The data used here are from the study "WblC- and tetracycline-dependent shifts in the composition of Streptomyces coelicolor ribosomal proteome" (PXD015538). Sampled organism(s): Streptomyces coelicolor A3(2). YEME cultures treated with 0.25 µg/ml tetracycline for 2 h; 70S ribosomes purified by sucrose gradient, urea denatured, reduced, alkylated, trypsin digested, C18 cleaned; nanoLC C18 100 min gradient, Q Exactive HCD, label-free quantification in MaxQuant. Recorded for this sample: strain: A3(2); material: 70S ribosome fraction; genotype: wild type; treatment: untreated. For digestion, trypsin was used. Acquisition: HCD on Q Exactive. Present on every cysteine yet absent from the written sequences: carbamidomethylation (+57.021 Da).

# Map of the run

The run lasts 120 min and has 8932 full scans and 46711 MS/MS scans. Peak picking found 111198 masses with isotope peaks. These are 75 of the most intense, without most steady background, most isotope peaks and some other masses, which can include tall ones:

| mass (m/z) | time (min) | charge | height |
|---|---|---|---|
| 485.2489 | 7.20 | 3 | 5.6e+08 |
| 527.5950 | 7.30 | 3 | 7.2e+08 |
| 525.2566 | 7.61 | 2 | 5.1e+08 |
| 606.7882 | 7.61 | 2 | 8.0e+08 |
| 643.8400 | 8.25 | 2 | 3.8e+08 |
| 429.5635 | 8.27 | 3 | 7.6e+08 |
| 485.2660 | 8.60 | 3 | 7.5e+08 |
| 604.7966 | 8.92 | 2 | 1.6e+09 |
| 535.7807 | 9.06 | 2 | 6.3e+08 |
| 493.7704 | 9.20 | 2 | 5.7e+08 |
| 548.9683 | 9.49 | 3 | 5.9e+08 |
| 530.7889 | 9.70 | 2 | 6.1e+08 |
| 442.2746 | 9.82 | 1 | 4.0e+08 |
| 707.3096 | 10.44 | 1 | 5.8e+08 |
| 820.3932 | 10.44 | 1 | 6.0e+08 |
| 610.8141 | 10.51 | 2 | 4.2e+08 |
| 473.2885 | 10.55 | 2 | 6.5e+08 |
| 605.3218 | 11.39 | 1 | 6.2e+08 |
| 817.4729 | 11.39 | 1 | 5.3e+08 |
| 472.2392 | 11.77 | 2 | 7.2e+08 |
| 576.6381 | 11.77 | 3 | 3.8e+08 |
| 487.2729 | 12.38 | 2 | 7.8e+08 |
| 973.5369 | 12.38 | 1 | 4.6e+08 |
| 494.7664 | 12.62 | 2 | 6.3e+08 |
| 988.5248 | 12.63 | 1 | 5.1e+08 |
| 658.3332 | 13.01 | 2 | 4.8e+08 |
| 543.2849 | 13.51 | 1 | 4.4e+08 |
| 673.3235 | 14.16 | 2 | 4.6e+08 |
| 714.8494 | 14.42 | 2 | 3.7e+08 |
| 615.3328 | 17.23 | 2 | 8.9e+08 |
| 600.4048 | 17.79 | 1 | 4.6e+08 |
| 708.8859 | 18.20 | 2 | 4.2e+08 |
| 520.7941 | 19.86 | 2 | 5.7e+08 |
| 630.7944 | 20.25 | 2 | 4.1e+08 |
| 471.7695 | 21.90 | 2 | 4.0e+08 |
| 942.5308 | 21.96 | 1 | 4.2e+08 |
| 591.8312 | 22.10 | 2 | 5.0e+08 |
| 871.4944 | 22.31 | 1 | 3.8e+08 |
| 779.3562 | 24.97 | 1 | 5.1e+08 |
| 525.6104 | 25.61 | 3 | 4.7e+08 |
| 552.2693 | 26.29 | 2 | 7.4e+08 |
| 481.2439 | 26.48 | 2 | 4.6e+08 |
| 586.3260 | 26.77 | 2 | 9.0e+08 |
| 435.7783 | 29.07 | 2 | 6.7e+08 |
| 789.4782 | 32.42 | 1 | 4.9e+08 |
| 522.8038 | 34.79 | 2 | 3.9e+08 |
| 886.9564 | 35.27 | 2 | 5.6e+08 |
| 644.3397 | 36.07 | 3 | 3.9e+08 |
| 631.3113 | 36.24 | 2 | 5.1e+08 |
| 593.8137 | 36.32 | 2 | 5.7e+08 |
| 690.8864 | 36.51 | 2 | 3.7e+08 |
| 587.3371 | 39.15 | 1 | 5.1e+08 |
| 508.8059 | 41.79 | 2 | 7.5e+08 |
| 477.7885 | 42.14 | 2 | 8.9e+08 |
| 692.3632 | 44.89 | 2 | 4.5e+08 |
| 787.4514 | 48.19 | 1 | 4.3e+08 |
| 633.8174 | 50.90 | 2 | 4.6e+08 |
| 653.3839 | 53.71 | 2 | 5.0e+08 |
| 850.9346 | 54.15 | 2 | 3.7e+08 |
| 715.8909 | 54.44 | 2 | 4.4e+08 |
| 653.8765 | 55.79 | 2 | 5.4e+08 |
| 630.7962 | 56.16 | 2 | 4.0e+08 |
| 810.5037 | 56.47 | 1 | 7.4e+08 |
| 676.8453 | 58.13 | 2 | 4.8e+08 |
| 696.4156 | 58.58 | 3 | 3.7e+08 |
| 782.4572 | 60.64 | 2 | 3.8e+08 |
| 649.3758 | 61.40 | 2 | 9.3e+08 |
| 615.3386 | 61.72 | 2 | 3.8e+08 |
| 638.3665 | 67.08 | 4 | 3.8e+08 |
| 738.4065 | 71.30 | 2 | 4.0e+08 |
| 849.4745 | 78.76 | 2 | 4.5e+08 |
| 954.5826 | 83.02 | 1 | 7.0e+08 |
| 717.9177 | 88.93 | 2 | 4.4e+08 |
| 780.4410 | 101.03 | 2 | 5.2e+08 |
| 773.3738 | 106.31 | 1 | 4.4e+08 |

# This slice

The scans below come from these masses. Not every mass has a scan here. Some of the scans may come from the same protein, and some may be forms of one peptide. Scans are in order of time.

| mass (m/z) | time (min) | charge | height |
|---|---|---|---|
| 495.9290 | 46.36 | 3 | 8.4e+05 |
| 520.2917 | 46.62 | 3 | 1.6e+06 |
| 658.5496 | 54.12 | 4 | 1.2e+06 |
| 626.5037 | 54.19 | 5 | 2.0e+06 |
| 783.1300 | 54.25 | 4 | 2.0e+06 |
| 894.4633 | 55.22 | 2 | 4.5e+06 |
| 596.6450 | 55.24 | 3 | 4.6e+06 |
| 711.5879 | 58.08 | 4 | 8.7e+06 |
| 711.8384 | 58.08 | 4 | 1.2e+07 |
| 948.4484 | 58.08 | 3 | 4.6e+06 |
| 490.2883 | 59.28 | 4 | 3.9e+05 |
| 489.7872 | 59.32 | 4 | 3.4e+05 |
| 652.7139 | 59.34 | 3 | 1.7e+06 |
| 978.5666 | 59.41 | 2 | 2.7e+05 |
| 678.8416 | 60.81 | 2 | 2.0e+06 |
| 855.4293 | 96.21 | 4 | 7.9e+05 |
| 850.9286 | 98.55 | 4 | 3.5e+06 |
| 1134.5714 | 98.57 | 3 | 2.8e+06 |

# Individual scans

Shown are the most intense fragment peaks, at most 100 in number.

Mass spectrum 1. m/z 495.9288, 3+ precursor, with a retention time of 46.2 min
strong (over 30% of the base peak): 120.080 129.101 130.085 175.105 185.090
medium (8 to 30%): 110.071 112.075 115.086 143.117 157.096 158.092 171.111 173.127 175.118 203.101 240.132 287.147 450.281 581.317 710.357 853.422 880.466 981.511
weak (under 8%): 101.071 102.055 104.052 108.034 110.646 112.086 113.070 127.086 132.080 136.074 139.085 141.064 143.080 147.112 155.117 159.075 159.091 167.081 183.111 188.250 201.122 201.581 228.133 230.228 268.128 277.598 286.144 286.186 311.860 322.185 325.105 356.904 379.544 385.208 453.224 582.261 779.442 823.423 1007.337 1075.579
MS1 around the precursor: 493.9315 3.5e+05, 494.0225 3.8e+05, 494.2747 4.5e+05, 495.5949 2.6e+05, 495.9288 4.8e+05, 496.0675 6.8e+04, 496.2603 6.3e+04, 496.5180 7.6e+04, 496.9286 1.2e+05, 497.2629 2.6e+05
Identified fragments:
147.112,y1+
450.281,y3+
581.317,y4+
710.357,y5+
880.466,y7+
981.511,y8+
203.101,b2+
129.101,y1-H2O+
130.085,y1-NH3+
286.186,y2-NH3+
185.090,b2-H2O+
175.105,a2+
141.064,internal TG-H2O
143.117,internal GI-CO
159.075,internal TG
171.111,internal GI
173.127,internal TV-CO
183.111,internal TV-H2O
201.122,internal TV
102.055,imm. E
104.052,imm. M
112.086,imm. R-NH3
120.080,imm. F
Peptide candidates:
1) TTTTVTGIEMFRK isolated at M+1, probability 0.99

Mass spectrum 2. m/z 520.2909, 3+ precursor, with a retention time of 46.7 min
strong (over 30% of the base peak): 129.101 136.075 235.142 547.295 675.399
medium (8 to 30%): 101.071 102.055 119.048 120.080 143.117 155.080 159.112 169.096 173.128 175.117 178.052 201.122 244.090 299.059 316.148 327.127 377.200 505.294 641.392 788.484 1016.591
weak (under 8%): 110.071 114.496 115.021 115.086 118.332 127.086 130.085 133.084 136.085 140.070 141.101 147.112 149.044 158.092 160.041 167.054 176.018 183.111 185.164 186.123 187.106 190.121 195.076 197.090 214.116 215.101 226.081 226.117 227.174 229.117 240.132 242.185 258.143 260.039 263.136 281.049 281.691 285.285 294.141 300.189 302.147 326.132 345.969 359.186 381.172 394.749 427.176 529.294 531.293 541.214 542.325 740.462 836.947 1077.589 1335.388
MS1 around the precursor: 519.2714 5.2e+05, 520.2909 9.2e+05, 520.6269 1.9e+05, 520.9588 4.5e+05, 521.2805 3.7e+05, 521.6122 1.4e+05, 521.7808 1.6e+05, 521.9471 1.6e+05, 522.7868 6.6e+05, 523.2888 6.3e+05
Identified fragments:
147.112,y1+
377.200,y3+
505.294,y4+
675.399,y6+
788.484,y7+
394.749,y7++
1016.591,y9+
214.116,b2+
129.101,y1-H2O+
130.085,y1-NH3+
258.143,y2-H2O+
359.186,y3-H2O+
197.090,b2-NH3+
326.132,b3-NH3+
427.176,b4-NH3+
186.123,a2+
102.055,imm. E
Peptide candidates:
1) VNETVDIIGIKTEK, probability 0.99
Probably mixed in: SVIVVGPQLK (2+), giving b2+ 187.106, b3+ 300.189, y5+ 542.325, y6+ 641.392, y7+ 740.462

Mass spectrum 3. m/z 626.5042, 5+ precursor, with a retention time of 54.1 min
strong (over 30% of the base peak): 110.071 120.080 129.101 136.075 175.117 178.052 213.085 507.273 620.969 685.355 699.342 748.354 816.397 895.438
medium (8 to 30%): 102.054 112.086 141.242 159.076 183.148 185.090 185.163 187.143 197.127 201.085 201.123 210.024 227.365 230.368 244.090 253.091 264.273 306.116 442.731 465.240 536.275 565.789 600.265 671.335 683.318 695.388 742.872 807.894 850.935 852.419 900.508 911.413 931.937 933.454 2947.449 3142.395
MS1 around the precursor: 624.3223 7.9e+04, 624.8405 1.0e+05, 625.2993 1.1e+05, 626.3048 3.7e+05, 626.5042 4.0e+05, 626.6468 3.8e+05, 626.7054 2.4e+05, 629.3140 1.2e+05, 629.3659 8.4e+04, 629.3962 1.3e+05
Identified fragments:
175.117,y1+
507.273,y8++
685.355,y11++
742.872,y12++
816.397,y13++
895.438,y15++
620.969,y16+++
465.240,b4+
536.275,b5+
699.342,b6+
911.413,b8+
748.354,b20+++
807.894,y13-NH3++
185.163,a2+
159.076,internal AS
185.090,internal PD-CO
201.085,internal EA
213.085,internal PD
244.090,internal NE
253.091,internal HD
102.054,imm. E
110.071,imm. H
112.086,imm. R-NH3
120.080,imm. F
136.075,imm. Y
Peptide candidates:
1) VLHDAYPDINEASAFDQIDKAPEERQR isolated at M+1, probability 0.85

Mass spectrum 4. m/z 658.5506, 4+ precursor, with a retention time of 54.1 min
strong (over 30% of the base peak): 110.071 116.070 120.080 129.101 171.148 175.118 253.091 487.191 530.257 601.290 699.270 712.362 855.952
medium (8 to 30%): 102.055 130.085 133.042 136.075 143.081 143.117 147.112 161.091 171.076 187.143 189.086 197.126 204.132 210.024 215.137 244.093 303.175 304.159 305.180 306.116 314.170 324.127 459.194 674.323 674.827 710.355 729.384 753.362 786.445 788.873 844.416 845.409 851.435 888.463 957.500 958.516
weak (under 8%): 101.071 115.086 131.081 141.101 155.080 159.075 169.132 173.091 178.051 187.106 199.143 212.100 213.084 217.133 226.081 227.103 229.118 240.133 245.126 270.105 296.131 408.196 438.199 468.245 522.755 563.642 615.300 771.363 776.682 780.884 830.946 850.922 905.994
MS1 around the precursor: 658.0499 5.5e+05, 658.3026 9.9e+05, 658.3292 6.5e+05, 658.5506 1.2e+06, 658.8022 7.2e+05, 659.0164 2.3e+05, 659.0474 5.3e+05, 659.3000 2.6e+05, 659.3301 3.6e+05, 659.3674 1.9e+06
Identified fragments:
175.118,y1+
304.159,y2+
530.257,y4+
601.290,y5+
729.384,y6+
844.416,y7+
957.500,y8+
674.323,y11++
753.362,y13++
788.873,y14++
253.091,b2+
324.127,b3+
487.191,b4+
699.270,b6+
776.682,b21+++
712.362,y6-NH3+
306.116,b3-H2O+
296.131,a3+
459.194,a4+
131.081,internal AS-CO
159.075,internal AS
213.084,internal PD
226.081,internal NE-H2O
227.103,internal PE
229.118,internal DI
244.093,internal NE
101.071,imm. Q
102.055,imm. E
110.071,imm. H
120.080,imm. F
136.075,imm. Y
674.827,y11++ 13C
Peptide candidates:
1) HDAYPDINEASAFDQIDKAPEER, probability 0.99

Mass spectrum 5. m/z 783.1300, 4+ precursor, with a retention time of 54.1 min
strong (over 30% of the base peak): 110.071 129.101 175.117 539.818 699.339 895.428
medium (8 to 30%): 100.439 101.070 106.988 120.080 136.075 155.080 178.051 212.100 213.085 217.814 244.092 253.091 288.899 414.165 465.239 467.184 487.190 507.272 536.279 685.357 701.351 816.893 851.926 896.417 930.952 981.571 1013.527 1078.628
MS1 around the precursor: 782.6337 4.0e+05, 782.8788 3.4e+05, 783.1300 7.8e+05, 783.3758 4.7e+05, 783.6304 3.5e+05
Identified fragments:
175.117,y1+
1013.527,y8+
507.272,y8++
685.357,y11++
851.926,y14++
895.428,y15++
930.952,y16++
465.239,b4+
536.279,b5+
699.339,b6+
213.085,internal PD
244.092,internal NE
253.091,internal HD
487.190,internal HDAY
101.070,imm. Q
110.071,imm. H
120.080,imm. F
136.075,imm. Y
Peptide candidates:
1) VLHDAYPDINEASAFDQIDKAPEERQR isolated at M+2, probability 0.90

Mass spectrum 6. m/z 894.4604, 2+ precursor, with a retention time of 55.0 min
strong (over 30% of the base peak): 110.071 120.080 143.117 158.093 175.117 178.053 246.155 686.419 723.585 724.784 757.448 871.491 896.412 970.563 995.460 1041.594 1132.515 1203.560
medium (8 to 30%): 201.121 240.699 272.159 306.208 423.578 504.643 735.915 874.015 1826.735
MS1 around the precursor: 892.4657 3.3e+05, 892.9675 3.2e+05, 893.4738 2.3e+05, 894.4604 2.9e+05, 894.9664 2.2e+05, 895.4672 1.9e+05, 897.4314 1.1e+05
Identified fragments:
175.117,y1+
246.155,y2+
896.412,y7+
995.460,y8+
1132.515,y9+
1203.560,y10+
272.159,b3+
158.093,y1-NH3+
143.117,a2+
110.071,imm. H
Peptide candidates:
1) GITISIAHVEYQTEAR, probability 0.90

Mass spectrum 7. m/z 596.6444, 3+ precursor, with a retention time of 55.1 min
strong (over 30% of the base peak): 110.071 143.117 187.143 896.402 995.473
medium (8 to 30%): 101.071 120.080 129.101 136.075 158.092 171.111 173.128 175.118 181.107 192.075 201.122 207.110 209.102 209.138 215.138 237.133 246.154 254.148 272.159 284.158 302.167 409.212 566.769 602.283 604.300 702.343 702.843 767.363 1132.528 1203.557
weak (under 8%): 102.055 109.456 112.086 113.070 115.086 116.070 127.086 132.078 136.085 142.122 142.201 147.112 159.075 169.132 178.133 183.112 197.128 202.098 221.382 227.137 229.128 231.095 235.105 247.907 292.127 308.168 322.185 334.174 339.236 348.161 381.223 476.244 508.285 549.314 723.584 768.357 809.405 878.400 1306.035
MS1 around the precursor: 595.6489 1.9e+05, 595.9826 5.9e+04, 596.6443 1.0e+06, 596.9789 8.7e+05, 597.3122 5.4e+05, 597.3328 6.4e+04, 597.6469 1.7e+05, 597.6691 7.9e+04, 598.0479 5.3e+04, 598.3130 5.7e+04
The same neutral mass as scan 6, in a different charge state and at about the same time. Shared peaks include that scan's b3+, y1+, y2+, y7+, y8+, y9+ and y10+.
Identified fragments:
175.118,y1+
246.154,y2+
476.244,y4+
604.300,y5+
767.363,y6+
896.402,y7+
995.473,y8+
1132.528,y9+
566.769,y9++
1203.557,y10+
602.283,y10++
702.343,y12++
809.405,y14++
171.111,b2+
272.159,b3+
158.092,y1-NH3+
229.128,y2-NH3+
878.400,y7-H2O+
254.148,b3-H2O+
143.117,a2+
173.128,internal IS-CO
181.107,internal AH-CO
183.112,internal IS-H2O
187.143,internal IT-CO
197.128,internal IT-H2O
201.122,internal IS
209.102,internal AH
209.138,internal HV-CO
215.138,internal IT
231.095,internal TE
237.133,internal HV
284.158,internal TIS-H2O
292.127,internal YQ
302.167,internal TIS
308.168,internal AHV
322.185,internal IAH
101.071,imm. Q
102.055,imm. E
110.071,imm. H
112.086,imm. R-NH3
136.075,imm. Y
702.843,y12++ 13C
Peptide candidates:
1) GITISIAHVEYQTEAR, probability 0.99

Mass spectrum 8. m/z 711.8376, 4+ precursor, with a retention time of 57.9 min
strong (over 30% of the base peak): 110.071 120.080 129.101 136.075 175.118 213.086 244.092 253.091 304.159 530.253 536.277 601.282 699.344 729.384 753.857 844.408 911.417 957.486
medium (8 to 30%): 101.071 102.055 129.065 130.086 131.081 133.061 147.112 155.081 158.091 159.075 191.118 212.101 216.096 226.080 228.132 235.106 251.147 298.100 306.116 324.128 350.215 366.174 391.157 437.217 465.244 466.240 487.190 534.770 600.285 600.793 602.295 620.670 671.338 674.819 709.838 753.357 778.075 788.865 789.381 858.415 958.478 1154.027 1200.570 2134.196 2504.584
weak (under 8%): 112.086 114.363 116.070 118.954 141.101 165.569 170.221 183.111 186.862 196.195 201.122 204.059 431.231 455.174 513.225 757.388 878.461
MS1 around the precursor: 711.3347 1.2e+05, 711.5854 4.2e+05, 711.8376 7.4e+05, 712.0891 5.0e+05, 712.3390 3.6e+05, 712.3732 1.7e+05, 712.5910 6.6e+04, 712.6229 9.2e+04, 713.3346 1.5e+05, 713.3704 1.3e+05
Identified fragments:
175.118,y1+
304.159,y2+
530.253,y4+
601.282,y5+
729.384,y6+
844.408,y7+
957.486,y8+
1200.570,y10+
600.793,y10++
709.838,y12++
753.357,y13++
788.865,y14++
350.215,b3+
465.244,b4+
536.277,b5+
699.344,b6+
911.417,b8+
158.091,y1-NH3+
513.225,y4-NH3+
534.770,y9-NH3++
131.081,internal AS-CO
159.075,internal AS
213.086,internal PD
216.096,internal NE-CO
226.080,internal NE-H2O
228.132,internal IN
235.106,internal AY
244.092,internal NE
251.147,internal LH
253.091,internal HD
324.128,internal HDA
366.174,internal LHD
391.157,internal FDQ
487.190,internal HDAY
101.071,imm. Q
102.055,imm. E
110.071,imm. H
112.086,imm. R-NH3
120.080,imm. F
136.075,imm. Y
753.857,y13++ 13C
Peptide candidates:
1) VLHDAYPDINEASAFDQIDKAPEER isolated at M+1, probability 0.90
2) VLHDAYPDIN(deam)EASAFDQIDKAPEER, probability 0.10
The extra dalton could be deamidation or an isotope peak.

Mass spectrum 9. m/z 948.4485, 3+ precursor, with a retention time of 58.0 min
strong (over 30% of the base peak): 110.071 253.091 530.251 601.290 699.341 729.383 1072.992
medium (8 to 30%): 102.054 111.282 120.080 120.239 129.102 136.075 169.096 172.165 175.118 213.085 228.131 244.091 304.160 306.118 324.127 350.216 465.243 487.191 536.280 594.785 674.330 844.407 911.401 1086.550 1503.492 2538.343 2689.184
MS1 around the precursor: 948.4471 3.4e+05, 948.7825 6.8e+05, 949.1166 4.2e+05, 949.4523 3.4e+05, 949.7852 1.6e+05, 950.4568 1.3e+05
Against scan 4, the neutral mass is about 212.15 Da heavier. Shared peaks include that scan's y1+, y2+, y4+, y5+, y6+, y7+ and y11++. Shifted by that mass: scan 4's b2+ to 465.243 (b4+ here), b3+ to 536.280 (b5+ here), b4+ to 699.341 (b6+ here).
Identified fragments:
175.118,y1+
304.160,y2+
530.251,y4+
601.290,y5+
729.383,y6+
844.407,y7+
674.330,y11++
1072.992,y19++
350.216,b3+
465.243,b4+
536.280,b5+
699.341,b6+
169.096,internal AP
213.085,internal PD
228.131,internal IN
244.091,internal NE
253.091,internal HD
324.127,internal HDA
487.191,internal HDAY
102.054,imm. E
110.071,imm. H
120.080,imm. F
136.075,imm. Y
Peptide candidates:
1) VLHDAYPDINEASAFDQIDKAPEER, probability 0.90

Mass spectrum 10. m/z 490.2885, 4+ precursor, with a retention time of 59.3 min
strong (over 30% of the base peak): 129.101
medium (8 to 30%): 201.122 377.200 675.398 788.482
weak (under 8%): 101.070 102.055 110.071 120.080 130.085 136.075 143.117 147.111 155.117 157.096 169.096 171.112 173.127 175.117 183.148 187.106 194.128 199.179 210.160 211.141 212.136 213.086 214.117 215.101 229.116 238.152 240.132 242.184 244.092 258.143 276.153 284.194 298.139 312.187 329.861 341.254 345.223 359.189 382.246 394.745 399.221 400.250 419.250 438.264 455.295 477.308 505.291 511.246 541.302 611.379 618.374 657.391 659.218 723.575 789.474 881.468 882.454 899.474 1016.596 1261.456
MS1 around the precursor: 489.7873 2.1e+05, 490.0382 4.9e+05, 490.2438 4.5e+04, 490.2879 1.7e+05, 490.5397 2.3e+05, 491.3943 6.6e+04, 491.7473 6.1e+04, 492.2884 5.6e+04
Identified fragments:
147.111,y1+
276.153,y2+
377.200,y3+
505.291,y4+
618.374,y5+
675.398,y6+
788.482,y7+
394.745,y7++
1016.596,y9+
157.096,b2+
611.379,b6+
130.085,y1-NH3+
258.143,y2-H2O+
359.189,y3-H2O+
657.391,y6-H2O+
129.101,a2+
242.184,a3+
143.117,internal IG-CO
171.112,internal IG
173.127,internal TV-CO
187.106,internal VD-CO
201.122,internal TV
214.117,internal VN
215.101,internal VD
229.116,internal DI
244.092,internal NE
284.194,internal IIG
341.254,internal VLK
399.221,internal DIIG
400.250,internal GIKT
455.295,internal LKVN
102.055,imm. E
Peptide candidates:
1) GVLKVNETVDIIGIKTEK isolated at M+2, probability 0.99

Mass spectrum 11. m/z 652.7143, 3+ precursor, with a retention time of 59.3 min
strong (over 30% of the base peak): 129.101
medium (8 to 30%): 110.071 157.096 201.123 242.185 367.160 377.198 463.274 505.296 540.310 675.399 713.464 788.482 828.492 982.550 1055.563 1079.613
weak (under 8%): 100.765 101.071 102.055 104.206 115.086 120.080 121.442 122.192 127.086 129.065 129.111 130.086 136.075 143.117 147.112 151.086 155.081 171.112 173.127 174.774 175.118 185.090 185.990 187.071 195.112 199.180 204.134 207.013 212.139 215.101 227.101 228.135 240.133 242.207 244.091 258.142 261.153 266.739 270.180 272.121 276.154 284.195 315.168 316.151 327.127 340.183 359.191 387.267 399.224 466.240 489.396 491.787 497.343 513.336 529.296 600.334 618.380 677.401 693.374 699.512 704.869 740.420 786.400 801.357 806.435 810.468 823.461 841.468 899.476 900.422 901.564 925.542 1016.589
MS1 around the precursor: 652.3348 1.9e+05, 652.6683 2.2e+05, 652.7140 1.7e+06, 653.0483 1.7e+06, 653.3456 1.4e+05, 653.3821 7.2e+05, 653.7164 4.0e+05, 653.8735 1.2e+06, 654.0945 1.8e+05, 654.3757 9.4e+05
Relative to scan 2, this peptide measures about 397.27 Da heavier. The peaks in common include scan 2's y1+, y3+, y4+, y6+, y7+ and y9+.
Identified fragments:
147.112,y1+
276.154,y2+
377.198,y3+
505.296,y4+
618.380,y5+
675.399,y6+
788.482,y7+
901.564,y8+
1016.589,y9+
157.096,b2+
270.180,b3+
497.343,b5+
740.420,b7+
841.468,b8+
1055.563,b10+
130.086,y1-NH3+
258.142,y2-H2O+
359.191,y3-H2O+
600.334,y11-NH3++
823.461,b8-H2O+
129.101,a2+
242.185,a3+
143.117,internal IG-CO
171.112,internal IG
173.127,internal TV-CO
201.123,internal TV
215.101,internal VD
244.091,internal NE
284.195,internal IIG
399.224,internal DIIG
102.055,imm. E
Peptide candidates:
1) GVLKVNETVDIIGIKTEK, probability 0.99

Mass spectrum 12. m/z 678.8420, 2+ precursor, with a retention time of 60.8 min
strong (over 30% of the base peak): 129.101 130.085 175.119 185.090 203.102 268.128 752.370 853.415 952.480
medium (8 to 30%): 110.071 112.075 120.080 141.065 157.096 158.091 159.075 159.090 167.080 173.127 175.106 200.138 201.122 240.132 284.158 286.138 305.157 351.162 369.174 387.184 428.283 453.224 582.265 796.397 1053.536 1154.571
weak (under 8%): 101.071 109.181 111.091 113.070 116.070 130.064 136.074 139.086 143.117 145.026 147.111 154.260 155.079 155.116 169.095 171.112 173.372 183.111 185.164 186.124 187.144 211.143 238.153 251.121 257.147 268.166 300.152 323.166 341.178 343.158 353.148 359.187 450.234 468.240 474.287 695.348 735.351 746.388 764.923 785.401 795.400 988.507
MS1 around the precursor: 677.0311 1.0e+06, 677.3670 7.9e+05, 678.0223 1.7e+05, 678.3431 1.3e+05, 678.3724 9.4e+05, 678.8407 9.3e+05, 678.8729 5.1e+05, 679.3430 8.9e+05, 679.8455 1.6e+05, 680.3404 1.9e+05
Identified fragments:
175.119,y1+
453.224,y3+
582.265,y4+
695.348,y5+
752.370,y6+
853.415,y7+
952.480,y8+
1053.536,y9+
1154.571,y10+
203.102,b2+
158.091,y1-NH3+
305.157,y2-NH3+
735.351,y6-NH3+
468.240,y8-NH3++
185.090,b2-H2O+
286.138,b3-H2O+
387.184,b4-H2O+
175.106,a2+
141.065,internal TG-H2O
143.117,internal GI-CO
159.075,internal TG
171.112,internal GI
173.127,internal TV-CO
183.111,internal TV-H2O
201.122,internal TV
300.152,internal GIE
359.187,internal TVTG
120.080,imm. F
Peptide candidates:
1) TTTTVTGIEMFR, probability 0.99

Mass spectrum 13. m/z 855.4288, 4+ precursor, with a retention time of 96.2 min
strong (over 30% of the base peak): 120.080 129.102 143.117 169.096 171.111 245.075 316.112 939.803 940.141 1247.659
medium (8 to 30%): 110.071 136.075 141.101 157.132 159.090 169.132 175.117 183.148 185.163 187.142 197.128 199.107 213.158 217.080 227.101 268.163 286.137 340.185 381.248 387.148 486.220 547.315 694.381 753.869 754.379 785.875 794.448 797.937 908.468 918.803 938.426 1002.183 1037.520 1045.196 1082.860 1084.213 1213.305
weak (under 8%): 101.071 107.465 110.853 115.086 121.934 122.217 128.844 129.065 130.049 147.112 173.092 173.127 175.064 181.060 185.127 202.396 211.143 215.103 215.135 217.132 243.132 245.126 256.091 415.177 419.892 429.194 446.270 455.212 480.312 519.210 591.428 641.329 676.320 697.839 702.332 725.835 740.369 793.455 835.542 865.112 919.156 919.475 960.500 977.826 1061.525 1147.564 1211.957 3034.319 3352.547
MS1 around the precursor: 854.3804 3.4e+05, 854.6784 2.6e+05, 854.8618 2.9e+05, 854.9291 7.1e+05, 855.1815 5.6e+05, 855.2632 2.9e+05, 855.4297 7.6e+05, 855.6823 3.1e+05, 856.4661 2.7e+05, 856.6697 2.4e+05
Identified fragments:
175.117,y1+
446.270,y4+
547.315,y5+
694.381,y6+
793.455,y7+
908.468,y8+
1037.520,y9+
1247.659,y11+
697.839,y12++
754.379,y13++
939.803,y24+++
171.111,b2+
286.137,b3+
415.177,b4+
486.220,b5+
702.332,b13-H2O++
143.117,a2+
316.112,internal DEA
340.185,internal IPE
429.194,internal DEAI
455.212,internal PIED
120.080,imm. F
940.141,y24+++ 13C
Peptide candidates:
1) AVDEAIPEPERDVDKPFLM(ox)PIEDVFTITGR isolated at M+3, probability 0.90

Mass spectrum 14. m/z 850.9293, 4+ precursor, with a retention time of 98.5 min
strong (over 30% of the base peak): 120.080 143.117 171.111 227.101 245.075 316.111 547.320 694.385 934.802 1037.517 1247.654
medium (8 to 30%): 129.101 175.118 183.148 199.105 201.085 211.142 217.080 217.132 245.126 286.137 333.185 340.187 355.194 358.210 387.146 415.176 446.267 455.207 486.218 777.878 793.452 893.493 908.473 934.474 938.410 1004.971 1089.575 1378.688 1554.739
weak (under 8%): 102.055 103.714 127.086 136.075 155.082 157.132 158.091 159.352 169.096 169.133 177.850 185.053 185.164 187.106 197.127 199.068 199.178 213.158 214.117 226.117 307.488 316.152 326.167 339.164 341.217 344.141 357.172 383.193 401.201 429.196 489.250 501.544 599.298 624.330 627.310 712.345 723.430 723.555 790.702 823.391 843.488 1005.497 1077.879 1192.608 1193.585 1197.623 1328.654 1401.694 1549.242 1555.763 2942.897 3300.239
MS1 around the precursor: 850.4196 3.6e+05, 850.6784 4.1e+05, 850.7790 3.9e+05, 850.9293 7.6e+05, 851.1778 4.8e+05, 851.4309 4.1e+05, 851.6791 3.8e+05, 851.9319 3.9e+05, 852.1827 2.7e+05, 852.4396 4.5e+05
Identified fragments:
175.118,y1+
333.185,y3+
446.267,y4+
547.320,y5+
694.385,y6+
793.452,y7+
908.473,y8+
1037.517,y9+
1247.654,y11+
624.330,y11++
1378.688,y12+
934.474,y24+++
171.111,b2+
286.137,b3+
415.176,b4+
486.218,b5+
599.298,b6+
158.091,y1-NH3+
143.117,a2+
316.111,internal DEA
344.141,internal VDE
358.210,internal PFL
429.196,internal DEAI
455.207,internal PIED
489.250,internal PFLM
102.055,imm. E
120.080,imm. F
934.802,y24+++ 13C
Peptide candidates:
1) AVDEAIPEPERDVDKPFLMPIEDVFTITGR isolated at M+1, probability 0.99

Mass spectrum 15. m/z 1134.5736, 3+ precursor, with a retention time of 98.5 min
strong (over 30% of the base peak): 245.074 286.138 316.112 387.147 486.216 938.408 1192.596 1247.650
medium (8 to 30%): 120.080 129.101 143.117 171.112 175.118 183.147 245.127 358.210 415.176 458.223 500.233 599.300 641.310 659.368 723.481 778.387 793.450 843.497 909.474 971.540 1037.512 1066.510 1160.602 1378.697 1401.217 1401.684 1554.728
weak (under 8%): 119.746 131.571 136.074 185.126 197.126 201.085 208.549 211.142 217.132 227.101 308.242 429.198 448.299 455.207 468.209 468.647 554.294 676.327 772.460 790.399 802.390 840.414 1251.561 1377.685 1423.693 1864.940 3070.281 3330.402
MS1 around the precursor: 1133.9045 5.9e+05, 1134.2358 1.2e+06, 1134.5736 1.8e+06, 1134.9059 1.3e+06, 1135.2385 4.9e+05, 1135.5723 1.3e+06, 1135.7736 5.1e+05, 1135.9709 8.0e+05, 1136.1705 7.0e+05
Identified fragments:
175.118,y1+
793.450,y7+
1037.512,y9+
1247.650,y11+
1378.697,y12+
1401.217,y24++
171.112,b2+
286.138,b3+
415.176,b4+
486.216,b5+
599.300,b6+
468.209,b5-H2O+
143.117,a2+
458.223,a5+
316.112,internal DEA
358.210,internal PFL
429.198,internal DEAI
455.207,internal PIED
120.080,imm. F
Peptide candidates:
1) AVDEAIPEPERDVDKPFLMPIEDVFTITGR isolated at M+2, probability 0.90

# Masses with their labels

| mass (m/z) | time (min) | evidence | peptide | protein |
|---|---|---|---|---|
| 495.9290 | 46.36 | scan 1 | TTTTVTGIEMFRK isolated at M+1 | tuf1 |
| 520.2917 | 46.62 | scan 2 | VNETVDIIGIKTEK | tuf1 |
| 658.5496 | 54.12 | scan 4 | HDAYPDINEASAFDQIDKAPEER | tuf1 |
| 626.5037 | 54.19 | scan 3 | VLHDAYPDINEASAFDQIDKAPEERQR isolated at M+1 | tuf1 |
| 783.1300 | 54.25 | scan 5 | VLHDAYPDINEASAFDQIDKAPEERQR isolated at M+2 | tuf1 |
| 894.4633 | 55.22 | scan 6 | GITISIAHVEYQTEAR | tuf1 |
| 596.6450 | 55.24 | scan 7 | GITISIAHVEYQTEAR | tuf1 |
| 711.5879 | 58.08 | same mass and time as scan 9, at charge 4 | VLHDAYPDINEASAFDQIDKAPEER | tuf1 |
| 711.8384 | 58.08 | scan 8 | VLHDAYPDINEASAFDQIDKAPEER isolated at M+1 | tuf1 |
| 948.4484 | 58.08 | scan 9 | VLHDAYPDINEASAFDQIDKAPEER | tuf1 |
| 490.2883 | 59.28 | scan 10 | GVLKVNETVDIIGIKTEK isolated at M+2 | tuf1 |
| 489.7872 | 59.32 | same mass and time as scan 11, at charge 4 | GVLKVNETVDIIGIKTEK | tuf1 |
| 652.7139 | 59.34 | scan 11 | GVLKVNETVDIIGIKTEK | tuf1 |
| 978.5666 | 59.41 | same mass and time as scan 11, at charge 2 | GVLKVNETVDIIGIKTEK | tuf1 |
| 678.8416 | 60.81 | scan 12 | TTTTVTGIEMFR | tuf1 |
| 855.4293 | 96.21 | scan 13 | AVDEAIPEPERDVDKPFLM(ox)PIEDVFTITGR isolated at M+3 | tuf1 |
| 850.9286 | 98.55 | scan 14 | AVDEAIPEPERDVDKPFLMPIEDVFTITGR isolated at M+1 | tuf1 |
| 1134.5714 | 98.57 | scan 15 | AVDEAIPEPERDVDKPFLMPIEDVFTITGR isolated at M+2 | tuf1 |

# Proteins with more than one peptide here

- Scans 1, 2, 3, 4, 5, 6, 7, 8, 9, 10, 11, 12, 13, 14 and 15: 9 peptides of Elongation factor Tu-1 (tuf1, P40174). These scans cover residues 35-77, 197-226 and 237-267 of its 397 residues.